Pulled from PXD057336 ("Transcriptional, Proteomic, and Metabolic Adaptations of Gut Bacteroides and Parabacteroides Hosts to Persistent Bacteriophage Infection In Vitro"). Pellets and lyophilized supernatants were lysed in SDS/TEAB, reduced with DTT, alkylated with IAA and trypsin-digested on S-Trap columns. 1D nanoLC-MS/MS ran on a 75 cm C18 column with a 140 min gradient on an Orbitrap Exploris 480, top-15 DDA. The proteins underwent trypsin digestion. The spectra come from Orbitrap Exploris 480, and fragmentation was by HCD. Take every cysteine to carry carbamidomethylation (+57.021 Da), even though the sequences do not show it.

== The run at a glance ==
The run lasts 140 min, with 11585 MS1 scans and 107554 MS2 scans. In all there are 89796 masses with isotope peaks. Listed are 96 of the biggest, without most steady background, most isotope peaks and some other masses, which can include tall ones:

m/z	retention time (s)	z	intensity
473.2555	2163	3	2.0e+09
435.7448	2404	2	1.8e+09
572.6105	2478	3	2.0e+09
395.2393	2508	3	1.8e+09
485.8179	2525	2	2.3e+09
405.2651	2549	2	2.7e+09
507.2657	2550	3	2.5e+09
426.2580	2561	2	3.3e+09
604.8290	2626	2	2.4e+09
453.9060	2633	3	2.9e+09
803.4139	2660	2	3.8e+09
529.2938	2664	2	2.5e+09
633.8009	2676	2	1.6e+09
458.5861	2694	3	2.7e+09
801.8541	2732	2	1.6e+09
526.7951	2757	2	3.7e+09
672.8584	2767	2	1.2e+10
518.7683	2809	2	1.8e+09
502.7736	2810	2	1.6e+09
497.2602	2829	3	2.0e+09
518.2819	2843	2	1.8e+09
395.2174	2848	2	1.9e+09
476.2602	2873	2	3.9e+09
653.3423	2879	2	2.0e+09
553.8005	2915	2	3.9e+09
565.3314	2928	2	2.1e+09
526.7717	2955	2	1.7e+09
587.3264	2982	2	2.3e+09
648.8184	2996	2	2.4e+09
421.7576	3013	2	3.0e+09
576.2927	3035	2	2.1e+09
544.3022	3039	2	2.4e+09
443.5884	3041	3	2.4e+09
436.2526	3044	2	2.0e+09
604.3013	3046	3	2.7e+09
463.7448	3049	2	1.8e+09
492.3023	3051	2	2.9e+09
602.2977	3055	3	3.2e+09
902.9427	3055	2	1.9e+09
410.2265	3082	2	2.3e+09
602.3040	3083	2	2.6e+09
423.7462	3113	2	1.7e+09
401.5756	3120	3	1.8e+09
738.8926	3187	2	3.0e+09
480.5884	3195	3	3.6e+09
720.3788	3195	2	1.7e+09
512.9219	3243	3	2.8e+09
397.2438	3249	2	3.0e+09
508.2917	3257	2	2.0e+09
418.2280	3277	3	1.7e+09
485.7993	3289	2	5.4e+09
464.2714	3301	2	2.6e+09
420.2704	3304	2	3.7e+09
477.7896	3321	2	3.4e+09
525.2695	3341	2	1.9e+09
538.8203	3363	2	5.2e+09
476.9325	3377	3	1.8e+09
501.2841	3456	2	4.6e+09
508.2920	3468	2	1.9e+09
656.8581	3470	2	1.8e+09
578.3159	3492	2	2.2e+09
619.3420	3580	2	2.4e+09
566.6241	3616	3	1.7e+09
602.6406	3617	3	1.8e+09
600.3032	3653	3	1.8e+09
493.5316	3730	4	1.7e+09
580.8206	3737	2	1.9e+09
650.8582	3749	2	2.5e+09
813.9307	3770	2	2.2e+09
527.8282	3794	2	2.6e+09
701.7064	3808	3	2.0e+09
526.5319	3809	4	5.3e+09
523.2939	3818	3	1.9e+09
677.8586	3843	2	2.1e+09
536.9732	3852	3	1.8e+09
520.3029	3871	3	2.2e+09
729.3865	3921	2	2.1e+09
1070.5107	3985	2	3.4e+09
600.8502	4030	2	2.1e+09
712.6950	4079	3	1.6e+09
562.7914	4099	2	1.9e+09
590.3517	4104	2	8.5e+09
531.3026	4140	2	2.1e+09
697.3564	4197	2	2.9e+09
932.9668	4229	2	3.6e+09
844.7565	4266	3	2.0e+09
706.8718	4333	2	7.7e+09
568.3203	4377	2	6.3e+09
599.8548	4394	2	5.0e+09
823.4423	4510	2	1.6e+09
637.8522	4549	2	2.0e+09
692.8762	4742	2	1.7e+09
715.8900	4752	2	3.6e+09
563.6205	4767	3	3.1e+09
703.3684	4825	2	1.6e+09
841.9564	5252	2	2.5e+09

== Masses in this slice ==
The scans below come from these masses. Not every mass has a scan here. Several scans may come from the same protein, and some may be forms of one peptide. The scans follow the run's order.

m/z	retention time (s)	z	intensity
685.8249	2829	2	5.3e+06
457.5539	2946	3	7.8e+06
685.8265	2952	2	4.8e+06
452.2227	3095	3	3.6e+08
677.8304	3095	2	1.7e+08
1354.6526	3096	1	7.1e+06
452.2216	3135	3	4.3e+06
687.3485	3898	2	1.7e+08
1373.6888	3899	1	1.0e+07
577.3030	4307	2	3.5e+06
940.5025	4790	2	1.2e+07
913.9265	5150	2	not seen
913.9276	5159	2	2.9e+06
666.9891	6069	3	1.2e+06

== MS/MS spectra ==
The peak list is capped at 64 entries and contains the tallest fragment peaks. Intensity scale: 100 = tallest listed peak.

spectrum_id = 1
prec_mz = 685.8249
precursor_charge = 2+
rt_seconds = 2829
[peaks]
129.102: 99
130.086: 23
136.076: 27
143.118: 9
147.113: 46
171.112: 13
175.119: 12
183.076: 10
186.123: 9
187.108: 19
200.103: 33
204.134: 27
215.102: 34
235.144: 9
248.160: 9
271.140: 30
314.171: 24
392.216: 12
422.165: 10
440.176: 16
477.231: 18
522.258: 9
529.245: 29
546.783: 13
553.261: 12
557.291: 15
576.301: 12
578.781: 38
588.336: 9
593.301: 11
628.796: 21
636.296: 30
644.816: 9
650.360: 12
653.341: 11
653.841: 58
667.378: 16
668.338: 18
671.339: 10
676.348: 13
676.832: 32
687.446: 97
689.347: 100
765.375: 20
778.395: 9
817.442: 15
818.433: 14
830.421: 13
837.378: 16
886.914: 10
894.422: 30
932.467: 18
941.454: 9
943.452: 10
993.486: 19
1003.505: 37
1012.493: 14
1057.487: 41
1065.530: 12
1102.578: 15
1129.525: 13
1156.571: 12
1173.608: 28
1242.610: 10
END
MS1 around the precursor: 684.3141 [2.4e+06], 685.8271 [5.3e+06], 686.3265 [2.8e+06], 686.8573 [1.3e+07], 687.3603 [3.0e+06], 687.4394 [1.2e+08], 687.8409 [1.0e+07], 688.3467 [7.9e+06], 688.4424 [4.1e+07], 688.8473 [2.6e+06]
Possible sequences:
1. VDVYEDKDM[Oxidation]LK | almost certain
Ions assigned: 129.102 -> y1-H2O, 147.113 -> y1, 1057.487 -> y8, 578.781 -> y9 2+, 215.102 -> b2, 894.422 -> y7, 636.296 -> y10 2+, 529.245 -> y8 2+, 136.076 -> imm(Y), 314.171 -> b3, 130.086 -> y1-NH3, 765.375 -> y6, 993.486 -> y8-CH4SO, 187.108 -> a2, 477.231 -> b4, 546.783 -> y9-CH4SO 2+, 830.421 -> y7-CH4SO, 650.360 -> y5, 522.258 -> y4

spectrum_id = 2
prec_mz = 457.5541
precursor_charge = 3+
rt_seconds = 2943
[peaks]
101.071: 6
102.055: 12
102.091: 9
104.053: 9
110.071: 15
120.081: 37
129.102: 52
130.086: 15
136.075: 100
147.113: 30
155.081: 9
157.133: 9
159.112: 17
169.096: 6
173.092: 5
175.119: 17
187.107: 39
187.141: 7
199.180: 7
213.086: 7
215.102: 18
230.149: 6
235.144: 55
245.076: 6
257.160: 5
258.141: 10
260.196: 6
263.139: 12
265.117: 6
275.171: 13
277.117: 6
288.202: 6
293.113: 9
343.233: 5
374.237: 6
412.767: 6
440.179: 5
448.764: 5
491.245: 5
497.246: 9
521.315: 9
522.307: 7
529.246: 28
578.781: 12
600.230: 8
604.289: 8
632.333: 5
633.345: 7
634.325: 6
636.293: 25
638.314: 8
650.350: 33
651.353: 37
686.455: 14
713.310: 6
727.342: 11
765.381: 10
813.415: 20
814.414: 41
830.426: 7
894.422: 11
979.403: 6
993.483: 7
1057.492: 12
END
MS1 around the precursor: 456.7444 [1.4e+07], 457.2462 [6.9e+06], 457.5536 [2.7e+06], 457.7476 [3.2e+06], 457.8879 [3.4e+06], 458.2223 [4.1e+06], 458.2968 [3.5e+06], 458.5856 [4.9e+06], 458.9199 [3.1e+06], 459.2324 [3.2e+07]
The same neutral mass as scan 1, in a different charge state, but 2 min later. The peaks in common include that scan's y1, y5, y6, y7, y8, y8 2+, y9 2+ and y10 2+.
Possible sequences:
1. VDVYEDKDM[Oxidation]LK | almost certain
Ions assigned: 136.075 -> imm(Y), 129.102 -> y1-H2O, 187.107 -> a2, 650.350 -> y5, 147.113 -> y1, 529.246 -> y8 2+, 636.293 -> y10 2+, 215.102 -> b2, 130.086 -> y1-NH3, 102.055 -> imm(E), 1057.492 -> y8, 578.781 -> y9 2+, 894.422 -> y7, 765.381 -> y6, 104.053 -> imm(M), 497.246 -> y8-CH4SO 2+, 830.426 -> y7-CH4SO, 993.483 -> y8-CH4SO, 260.196 -> y2, 343.233 -> y3-CH4SO

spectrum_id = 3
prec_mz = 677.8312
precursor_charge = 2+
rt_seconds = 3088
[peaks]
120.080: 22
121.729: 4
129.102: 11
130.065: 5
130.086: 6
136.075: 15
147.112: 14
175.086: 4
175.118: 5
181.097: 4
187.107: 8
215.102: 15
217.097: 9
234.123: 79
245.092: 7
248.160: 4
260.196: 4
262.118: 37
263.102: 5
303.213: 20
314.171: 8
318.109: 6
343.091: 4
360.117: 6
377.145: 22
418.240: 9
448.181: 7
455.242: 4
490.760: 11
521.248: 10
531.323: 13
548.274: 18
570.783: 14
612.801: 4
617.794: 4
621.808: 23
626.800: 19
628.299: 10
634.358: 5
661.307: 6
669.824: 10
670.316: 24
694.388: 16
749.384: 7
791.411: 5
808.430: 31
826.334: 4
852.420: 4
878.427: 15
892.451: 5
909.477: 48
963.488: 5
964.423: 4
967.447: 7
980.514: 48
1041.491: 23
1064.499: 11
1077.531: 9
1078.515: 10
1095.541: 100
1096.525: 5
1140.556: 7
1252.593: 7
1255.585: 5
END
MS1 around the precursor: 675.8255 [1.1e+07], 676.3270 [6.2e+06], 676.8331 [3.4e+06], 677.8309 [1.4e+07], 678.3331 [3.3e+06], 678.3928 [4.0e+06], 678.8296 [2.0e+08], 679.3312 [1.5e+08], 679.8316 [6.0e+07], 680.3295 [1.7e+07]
Relative to scan 1, this peptide measures about 15.99 Da lighter. Shared peaks include that scan's b2, b3 and y1. Moved by the same mass, divided by the ion's charge: that scan's y5 to 634.358, y6 to 749.384, y7 to 878.427, y8 to 1041.491, y8 2+ to 521.248.
Possible sequences:
1. VDVYEDKDMLK | almost certain
Ions assigned: 1041.491 -> y8, 215.102 -> b2, 878.427 -> y7, 136.075 -> imm(Y), 570.783 -> y9 2+, 147.112 -> y1, 129.102 -> y1-H2O, 521.248 -> y8 2+, 628.299 -> y10 2+, 314.171 -> b3, 187.107 -> a2, 749.384 -> y6, 1140.556 -> y9, 130.086 -> y1-NH3, 1255.585 -> y10, 634.358 -> y5, 964.423 -> b8, 260.196 -> y2
Probably co-isolated: NFDATNYIDRK (2+), giving 262.118 -> b2, 303.213 -> y2, 377.145 -> b3, 418.240 -> y3, 448.181 -> b4, 531.323 -> y4, 694.388 -> y5, 808.430 -> y6, 826.334 -> b7, 909.477 -> y7, 980.514 -> y8, 1095.541 -> y9

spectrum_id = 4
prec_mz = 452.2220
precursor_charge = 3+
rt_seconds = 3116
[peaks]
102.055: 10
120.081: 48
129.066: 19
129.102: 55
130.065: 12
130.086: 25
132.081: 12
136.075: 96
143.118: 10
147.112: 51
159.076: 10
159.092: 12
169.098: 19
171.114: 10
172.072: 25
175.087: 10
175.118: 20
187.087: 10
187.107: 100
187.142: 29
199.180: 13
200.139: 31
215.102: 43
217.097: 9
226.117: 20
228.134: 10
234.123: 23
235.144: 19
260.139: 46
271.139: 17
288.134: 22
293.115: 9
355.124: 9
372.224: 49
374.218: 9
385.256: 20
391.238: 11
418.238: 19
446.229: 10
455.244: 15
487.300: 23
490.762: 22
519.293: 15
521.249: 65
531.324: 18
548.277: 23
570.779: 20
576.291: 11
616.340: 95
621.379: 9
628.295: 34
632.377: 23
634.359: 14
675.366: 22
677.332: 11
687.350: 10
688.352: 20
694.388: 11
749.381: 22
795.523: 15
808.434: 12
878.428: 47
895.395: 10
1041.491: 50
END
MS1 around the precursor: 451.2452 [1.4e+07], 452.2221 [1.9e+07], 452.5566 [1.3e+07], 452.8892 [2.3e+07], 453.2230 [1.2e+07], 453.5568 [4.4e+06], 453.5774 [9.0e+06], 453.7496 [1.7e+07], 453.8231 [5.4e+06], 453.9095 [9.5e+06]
Same neutral mass as scan 3, in a different charge state and at about the same time. Recurring here: scan 3's y1, y5, y6, y7, y8, y8 2+, y9 2+ and y10 2+.
Possible sequences:
1. VDVYEDKDMLK | almost certain
Ions assigned: 187.107 -> a2, 136.075 -> imm(Y), 521.249 -> y8 2+, 129.102 -> y1-H2O, 147.112 -> y1, 1041.491 -> y8, 878.428 -> y7, 215.102 -> b2, 628.295 -> y10 2+, 130.086 -> y1-NH3, 749.381 -> y6, 570.779 -> y9 2+, 634.359 -> y5, 391.238 -> y3, 102.055 -> imm(E), 293.115 -> int(YE)
Probably co-isolated: NFDATNYIDRK (3+), giving 418.238 -> y3, 531.324 -> y4, 694.388 -> y5, 808.434 -> y6

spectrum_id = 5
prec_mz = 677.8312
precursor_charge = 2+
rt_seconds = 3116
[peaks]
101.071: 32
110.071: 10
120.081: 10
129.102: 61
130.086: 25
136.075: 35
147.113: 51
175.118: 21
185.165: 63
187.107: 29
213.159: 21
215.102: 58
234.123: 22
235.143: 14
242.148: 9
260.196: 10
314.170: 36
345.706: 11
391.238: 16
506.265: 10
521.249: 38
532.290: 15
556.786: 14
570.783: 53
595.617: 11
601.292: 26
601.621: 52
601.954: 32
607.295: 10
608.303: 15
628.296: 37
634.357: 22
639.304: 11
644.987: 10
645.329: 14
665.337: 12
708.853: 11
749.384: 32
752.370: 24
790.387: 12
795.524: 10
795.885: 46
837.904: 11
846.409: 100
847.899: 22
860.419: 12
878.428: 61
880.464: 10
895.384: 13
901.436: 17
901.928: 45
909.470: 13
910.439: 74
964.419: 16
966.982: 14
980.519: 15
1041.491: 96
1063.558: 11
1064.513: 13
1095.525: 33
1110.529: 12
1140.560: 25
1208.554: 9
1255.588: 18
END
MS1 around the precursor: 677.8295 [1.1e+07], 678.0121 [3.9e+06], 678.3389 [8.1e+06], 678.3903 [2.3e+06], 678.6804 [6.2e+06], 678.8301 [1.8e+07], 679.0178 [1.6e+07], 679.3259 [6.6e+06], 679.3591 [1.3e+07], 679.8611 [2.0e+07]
Same precursor as scan 3 and at about the same time. The peaks in common include that scan's y6, y7, y8, y8 2+, y9, y9 2+, y10 and y10 2+.
Possible sequences:
1. VDVYEDKDMLK | almost certain
Ions assigned: 1041.491 -> y8, 878.428 -> y7, 129.102 -> y1-H2O, 215.102 -> b2, 570.783 -> y9 2+, 147.113 -> y1, 521.249 -> y8 2+, 628.296 -> y10 2+, 314.170 -> b3, 136.075 -> imm(Y), 749.384 -> y6, 187.107 -> a2, 1140.560 -> y9, 130.086 -> y1-NH3, 634.357 -> y5, 1255.588 -> y10, 964.419 -> b8, 391.238 -> y3, 860.419 -> y7-H2O, 260.196 -> y2, 506.265 -> y4, 1208.554 -> b10

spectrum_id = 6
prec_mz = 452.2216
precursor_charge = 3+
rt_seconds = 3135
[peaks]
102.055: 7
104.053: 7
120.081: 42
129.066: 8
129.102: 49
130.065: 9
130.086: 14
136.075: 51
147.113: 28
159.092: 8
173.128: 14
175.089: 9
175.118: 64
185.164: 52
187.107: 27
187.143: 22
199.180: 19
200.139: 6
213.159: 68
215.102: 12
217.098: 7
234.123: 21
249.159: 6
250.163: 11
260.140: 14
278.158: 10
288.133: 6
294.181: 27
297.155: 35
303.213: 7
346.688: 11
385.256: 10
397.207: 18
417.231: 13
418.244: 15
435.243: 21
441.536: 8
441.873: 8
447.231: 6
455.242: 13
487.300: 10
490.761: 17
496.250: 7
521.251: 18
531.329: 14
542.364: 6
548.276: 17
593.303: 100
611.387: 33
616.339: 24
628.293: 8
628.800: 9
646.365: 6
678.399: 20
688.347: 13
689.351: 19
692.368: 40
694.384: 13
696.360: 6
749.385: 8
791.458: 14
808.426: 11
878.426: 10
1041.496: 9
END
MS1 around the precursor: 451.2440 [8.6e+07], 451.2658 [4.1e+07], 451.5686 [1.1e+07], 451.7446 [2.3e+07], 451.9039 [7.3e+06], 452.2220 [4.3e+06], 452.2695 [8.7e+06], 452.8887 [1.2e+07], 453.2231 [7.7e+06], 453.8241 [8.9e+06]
Same precursor as scan 4 and at about the same time. Shared peaks include that scan's b2, y1, y6, y7, y8, y8 2+ and y10 2+.
Possible sequences:
1. VDVYEDKDMLK | almost certain
Ions assigned: 136.075 -> imm(Y), 129.102 -> y1-H2O, 147.113 -> y1, 187.107 -> a2, 616.339 -> y5-H2O, 521.251 -> y8 2+, 130.086 -> y1-NH3, 215.102 -> b2, 878.426 -> y7, 628.800 -> y10 2+ isotope, 1041.496 -> y8, 628.293 -> y10 2+, 749.385 -> y6, 102.055 -> imm(E), 104.053 -> imm(M)

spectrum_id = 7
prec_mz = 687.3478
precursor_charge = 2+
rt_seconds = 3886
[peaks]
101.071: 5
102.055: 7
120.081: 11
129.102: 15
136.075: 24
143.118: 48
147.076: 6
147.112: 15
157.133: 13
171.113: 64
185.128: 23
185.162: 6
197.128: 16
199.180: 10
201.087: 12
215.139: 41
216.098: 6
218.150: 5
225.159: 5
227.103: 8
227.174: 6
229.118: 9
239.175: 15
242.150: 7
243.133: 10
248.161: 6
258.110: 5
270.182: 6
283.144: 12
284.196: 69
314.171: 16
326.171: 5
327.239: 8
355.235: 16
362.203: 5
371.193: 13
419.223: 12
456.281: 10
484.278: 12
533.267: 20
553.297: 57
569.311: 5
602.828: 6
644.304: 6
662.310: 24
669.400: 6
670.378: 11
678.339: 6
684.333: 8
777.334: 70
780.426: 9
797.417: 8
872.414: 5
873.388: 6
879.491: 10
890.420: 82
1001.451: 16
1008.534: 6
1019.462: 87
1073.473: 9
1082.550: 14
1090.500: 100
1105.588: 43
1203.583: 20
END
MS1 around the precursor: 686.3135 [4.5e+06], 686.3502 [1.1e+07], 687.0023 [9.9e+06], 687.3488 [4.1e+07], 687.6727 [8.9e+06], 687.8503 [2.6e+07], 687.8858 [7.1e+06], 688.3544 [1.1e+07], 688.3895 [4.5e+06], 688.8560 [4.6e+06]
Possible sequences:
1. GLLAELDENGNTK | almost certain
Ions assigned: 1090.500 -> y10, 1019.462 -> y9, 890.420 -> y8, 777.334 -> y7, 284.196 -> b3, 171.113 -> b2, 143.118 -> a2, 215.139 -> int(EL-CO), 662.310 -> y6, 185.128 -> int(LA), 533.267 -> y5, 1203.583 -> y11, 314.171 -> int(LAE), 355.235 -> b4, 1001.451 -> y9-H2O, 147.112 -> y1, 129.102 -> y1-H2O, 157.133 -> int(LA-CO), 201.087 -> int(AE), 419.223 -> y4, 484.278 -> b5, 199.180 -> int(LL-CO), 243.133 -> int(EL), 456.281 -> a5, 1073.473 -> y10-NH3, 229.118 -> int(LD), 327.239 -> a4, 102.055 -> imm(E), 248.161 -> y2, 873.388 -> y8-NH3, 227.174 -> int(LL), 678.339 -> precursor-H2O 2+, 216.098 -> int(NT), 644.304 -> y6-H2O, 362.203 -> y3, 872.414 -> y8-H2O

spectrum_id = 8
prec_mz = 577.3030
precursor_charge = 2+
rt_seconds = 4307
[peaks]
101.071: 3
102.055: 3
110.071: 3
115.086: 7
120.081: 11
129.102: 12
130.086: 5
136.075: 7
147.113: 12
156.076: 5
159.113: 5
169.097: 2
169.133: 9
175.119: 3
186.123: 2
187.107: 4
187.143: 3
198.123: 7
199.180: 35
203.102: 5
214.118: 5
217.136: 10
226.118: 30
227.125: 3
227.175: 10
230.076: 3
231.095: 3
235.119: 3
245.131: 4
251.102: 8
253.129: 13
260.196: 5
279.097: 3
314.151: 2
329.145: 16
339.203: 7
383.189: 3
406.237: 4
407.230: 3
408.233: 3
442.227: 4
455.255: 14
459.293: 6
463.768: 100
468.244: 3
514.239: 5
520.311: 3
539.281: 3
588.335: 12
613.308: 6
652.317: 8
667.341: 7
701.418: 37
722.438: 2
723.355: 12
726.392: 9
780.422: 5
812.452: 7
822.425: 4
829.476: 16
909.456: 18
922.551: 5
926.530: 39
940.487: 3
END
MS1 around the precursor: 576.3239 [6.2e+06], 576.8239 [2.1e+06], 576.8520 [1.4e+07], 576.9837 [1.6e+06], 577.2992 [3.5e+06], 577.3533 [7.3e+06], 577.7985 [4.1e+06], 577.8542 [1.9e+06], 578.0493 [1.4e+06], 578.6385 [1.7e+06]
Possible sequences:
1. VNDVLVFNPH | highly likely
Ions assigned: 329.145 -> b3, 253.129 -> y2, 120.081 -> imm(F), 726.392 -> y6, 613.308 -> y5, 514.239 -> y4, 214.118 -> b2, 156.076 -> y1, 110.071 -> imm(H), 235.119 -> y2-H2O, 940.487 -> y8, 186.123 -> a2

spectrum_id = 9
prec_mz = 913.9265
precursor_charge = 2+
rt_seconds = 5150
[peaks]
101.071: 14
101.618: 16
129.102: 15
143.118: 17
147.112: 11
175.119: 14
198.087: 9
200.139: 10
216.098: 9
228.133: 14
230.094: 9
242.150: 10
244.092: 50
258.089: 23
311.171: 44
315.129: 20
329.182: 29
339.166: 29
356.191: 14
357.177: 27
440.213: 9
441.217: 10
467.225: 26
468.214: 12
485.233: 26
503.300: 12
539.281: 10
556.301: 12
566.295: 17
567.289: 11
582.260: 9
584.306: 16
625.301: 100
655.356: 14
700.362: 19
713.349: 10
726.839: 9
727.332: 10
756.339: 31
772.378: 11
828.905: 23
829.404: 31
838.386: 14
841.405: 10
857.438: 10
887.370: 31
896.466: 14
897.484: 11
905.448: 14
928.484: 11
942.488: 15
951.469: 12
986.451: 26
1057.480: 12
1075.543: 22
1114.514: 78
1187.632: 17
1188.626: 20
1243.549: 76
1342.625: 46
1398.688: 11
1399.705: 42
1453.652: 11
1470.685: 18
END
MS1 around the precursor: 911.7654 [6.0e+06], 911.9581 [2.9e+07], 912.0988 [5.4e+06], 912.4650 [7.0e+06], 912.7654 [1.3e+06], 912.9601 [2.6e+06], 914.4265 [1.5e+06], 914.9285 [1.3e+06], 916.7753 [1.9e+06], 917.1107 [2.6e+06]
Possible sequences:
1. EGGIQVEGAVMMPSYMK | almost certain
Ions assigned: 625.301 -> y5, 1114.514 -> y10, 1243.549 -> y11, 244.092 -> b3, 1342.625 -> y12, 887.370 -> y7, 756.339 -> y6, 339.166 -> b4-H2O, 329.182 -> a4, 357.177 -> b4, 485.233 -> b5, 986.451 -> y8, 467.225 -> b5-H2O, 1470.685 -> y13, 566.295 -> b6-H2O, 584.306 -> b6, 129.102 -> y1-H2O, 356.191 -> int(GGIQ), 101.071 -> imm(Q), 228.133 -> int(QV), 468.214 -> b5-NH3, 1057.480 -> y9, 147.112 -> y1, 1453.652 -> y13-NH3, 200.139 -> int(QV-CO), 713.349 -> b7, 441.217 -> y3, 841.405 -> b9, 242.150 -> int(IQ), 727.332 -> y13-NH3 2+, 726.839 -> y13-H2O 2+, 216.098 -> a3

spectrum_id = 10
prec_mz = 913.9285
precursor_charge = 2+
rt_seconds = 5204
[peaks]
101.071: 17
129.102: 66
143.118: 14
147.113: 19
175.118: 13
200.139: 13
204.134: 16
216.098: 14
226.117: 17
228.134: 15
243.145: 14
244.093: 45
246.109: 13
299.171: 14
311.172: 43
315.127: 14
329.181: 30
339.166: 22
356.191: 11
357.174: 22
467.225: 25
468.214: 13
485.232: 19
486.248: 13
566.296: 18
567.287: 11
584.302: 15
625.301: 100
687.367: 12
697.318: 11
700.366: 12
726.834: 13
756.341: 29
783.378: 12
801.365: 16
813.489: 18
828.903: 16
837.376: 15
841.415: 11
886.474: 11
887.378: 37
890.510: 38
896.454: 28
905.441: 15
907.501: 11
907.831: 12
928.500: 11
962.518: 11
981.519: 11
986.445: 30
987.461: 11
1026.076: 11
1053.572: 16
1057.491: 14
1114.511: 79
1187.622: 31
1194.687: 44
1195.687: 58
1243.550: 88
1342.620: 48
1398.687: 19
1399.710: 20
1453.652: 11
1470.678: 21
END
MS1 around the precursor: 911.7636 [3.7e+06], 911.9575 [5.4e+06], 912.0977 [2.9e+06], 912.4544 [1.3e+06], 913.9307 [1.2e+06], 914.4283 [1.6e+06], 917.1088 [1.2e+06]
The same precursor as scan 9. Shared peaks include that scan's y6, y7, y8, y9, y10, y11, y12 and y13.
Possible sequences:
1. EGGIQVEGAVMMPSYMK | almost certain
Ions assigned: 625.301 -> y5, 1243.550 -> y11, 1114.511 -> y10, 129.102 -> y1-H2O, 1342.620 -> y12, 244.093 -> b3, 887.378 -> y7, 329.181 -> a4, 986.445 -> y8, 756.341 -> y6, 467.225 -> b5-H2O, 357.174 -> b4, 339.166 -> b4-H2O, 1470.678 -> y13, 147.113 -> y1, 485.232 -> b5, 566.296 -> b6-H2O, 101.071 -> imm(Q), 228.134 -> int(QV), 584.302 -> b6, 1057.491 -> y9, 299.171 -> int(GIQ), 216.098 -> a3, 468.214 -> b5-NH3, 200.139 -> int(QV-CO), 726.834 -> y13-H2O 2+, 783.378 -> y14-H2O 2+, 1453.652 -> y13-NH3, 356.191 -> int(GGIQ)

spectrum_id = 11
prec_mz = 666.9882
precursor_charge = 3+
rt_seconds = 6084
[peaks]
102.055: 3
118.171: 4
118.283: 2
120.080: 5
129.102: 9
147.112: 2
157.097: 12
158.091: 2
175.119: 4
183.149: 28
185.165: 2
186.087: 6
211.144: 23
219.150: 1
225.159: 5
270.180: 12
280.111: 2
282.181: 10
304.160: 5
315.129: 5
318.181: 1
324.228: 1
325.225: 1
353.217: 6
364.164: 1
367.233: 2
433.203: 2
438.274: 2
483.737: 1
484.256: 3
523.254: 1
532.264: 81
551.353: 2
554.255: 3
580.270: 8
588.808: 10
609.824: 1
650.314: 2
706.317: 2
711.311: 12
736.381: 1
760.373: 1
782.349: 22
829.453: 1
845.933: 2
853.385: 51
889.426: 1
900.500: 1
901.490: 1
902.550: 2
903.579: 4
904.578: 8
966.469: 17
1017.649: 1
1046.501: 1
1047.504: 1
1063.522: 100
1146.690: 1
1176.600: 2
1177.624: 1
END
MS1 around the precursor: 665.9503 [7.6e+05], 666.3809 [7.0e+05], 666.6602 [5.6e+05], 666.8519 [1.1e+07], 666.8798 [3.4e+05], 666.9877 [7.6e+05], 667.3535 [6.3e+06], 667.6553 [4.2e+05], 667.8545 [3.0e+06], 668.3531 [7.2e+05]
Possible sequences:
1. FVEGELTQEIFDQVCGK | highly likely
Ions assigned: 853.385 -> y7, 966.469 -> y8, 129.102 -> y1-H2O, 120.080 -> imm(F), 102.055 -> imm(E), 706.317 -> y6, 147.112 -> y1, 433.203 -> b4, 364.164 -> y3, 219.150 -> a2, 483.737 -> y8 2+
Probably co-isolated: GVIPLAAMFEER (2+), giving 157.097 -> b2, 175.119 -> y1, 270.180 -> b3, 304.160 -> y2, 367.233 -> b4, 551.353 -> b6, 580.270 -> y4, 711.311 -> y5, 782.349 -> y6, 900.500 -> b9, 1063.522 -> y9, 1176.600 -> y10

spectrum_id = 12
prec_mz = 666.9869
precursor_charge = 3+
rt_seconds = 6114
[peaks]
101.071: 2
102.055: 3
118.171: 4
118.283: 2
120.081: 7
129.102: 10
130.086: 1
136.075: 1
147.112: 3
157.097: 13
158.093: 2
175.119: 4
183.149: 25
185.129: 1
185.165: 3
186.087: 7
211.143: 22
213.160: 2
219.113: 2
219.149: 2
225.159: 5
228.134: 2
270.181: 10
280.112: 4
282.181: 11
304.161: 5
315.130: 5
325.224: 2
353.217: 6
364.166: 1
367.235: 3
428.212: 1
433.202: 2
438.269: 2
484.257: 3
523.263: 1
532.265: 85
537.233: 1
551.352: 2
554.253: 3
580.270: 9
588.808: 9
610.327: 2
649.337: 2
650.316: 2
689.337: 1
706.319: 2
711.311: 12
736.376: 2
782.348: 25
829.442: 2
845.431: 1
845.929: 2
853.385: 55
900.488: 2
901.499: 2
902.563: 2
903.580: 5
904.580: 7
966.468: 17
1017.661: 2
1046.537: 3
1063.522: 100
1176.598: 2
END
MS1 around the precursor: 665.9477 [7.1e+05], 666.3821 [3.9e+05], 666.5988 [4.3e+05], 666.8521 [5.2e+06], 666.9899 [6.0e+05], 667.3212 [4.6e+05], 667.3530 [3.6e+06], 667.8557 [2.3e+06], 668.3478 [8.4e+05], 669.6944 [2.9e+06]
Same precursor as scan 11 and at about the same time. Shared peaks include scan 11's b4, y1, y3, y6, y7 and y8.
Possible sequences:
1. FVEGELTQEIFDQVCGK | highly likely
Ions assigned: 853.385 -> y7, 966.468 -> y8, 129.102 -> y1-H2O, 120.081 -> imm(F), 147.112 -> y1, 102.055 -> imm(E), 433.202 -> b4, 101.071 -> imm(Q), 706.319 -> y6, 219.149 -> a2, 364.166 -> y3, 130.086 -> y1-NH3
Probably co-isolated: GVIPLAAMFEER (2+), giving 157.097 -> b2, 175.119 -> y1, 270.181 -> b3, 304.161 -> y2, 367.235 -> b4, 551.352 -> b6, 580.270 -> y4, 711.311 -> y5, 782.348 -> y6, 1063.522 -> y9, 1176.598 -> y10

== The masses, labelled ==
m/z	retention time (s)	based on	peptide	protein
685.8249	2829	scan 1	VDVYEDKDM[Oxidation]LK	tig
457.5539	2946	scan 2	VDVYEDKDM[Oxidation]LK	tig
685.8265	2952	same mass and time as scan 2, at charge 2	VDVYEDKDM[Oxidation]LK	tig
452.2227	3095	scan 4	VDVYEDKDMLK	tig
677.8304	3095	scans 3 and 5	VDVYEDKDMLK	tig
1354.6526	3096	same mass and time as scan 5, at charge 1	VDVYEDKDMLK	tig
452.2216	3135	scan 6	VDVYEDKDMLK	tig
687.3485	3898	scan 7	GLLAELDENGNTK	tig
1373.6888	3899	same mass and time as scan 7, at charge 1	GLLAELDENGNTK	tig
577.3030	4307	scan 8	VNDVLVFNPH	tig
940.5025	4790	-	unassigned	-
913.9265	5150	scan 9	EGGIQVEGAVMMPSYMK	tig
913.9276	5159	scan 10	EGGIQVEGAVMMPSYMK	tig
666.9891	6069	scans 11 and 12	FVEGELTQEIFDQVCGK	tig

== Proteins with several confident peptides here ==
- Scans 1, 2, 3, 4, 5, 6, 7, 8, 9, 10, 11 and 12: 5 peptides of Trigger factor (tig, A0A414ZV32, Bacteroides intestinalis). These scans cover residues 159-199, 212-221 and 259-275 of its 451 residues.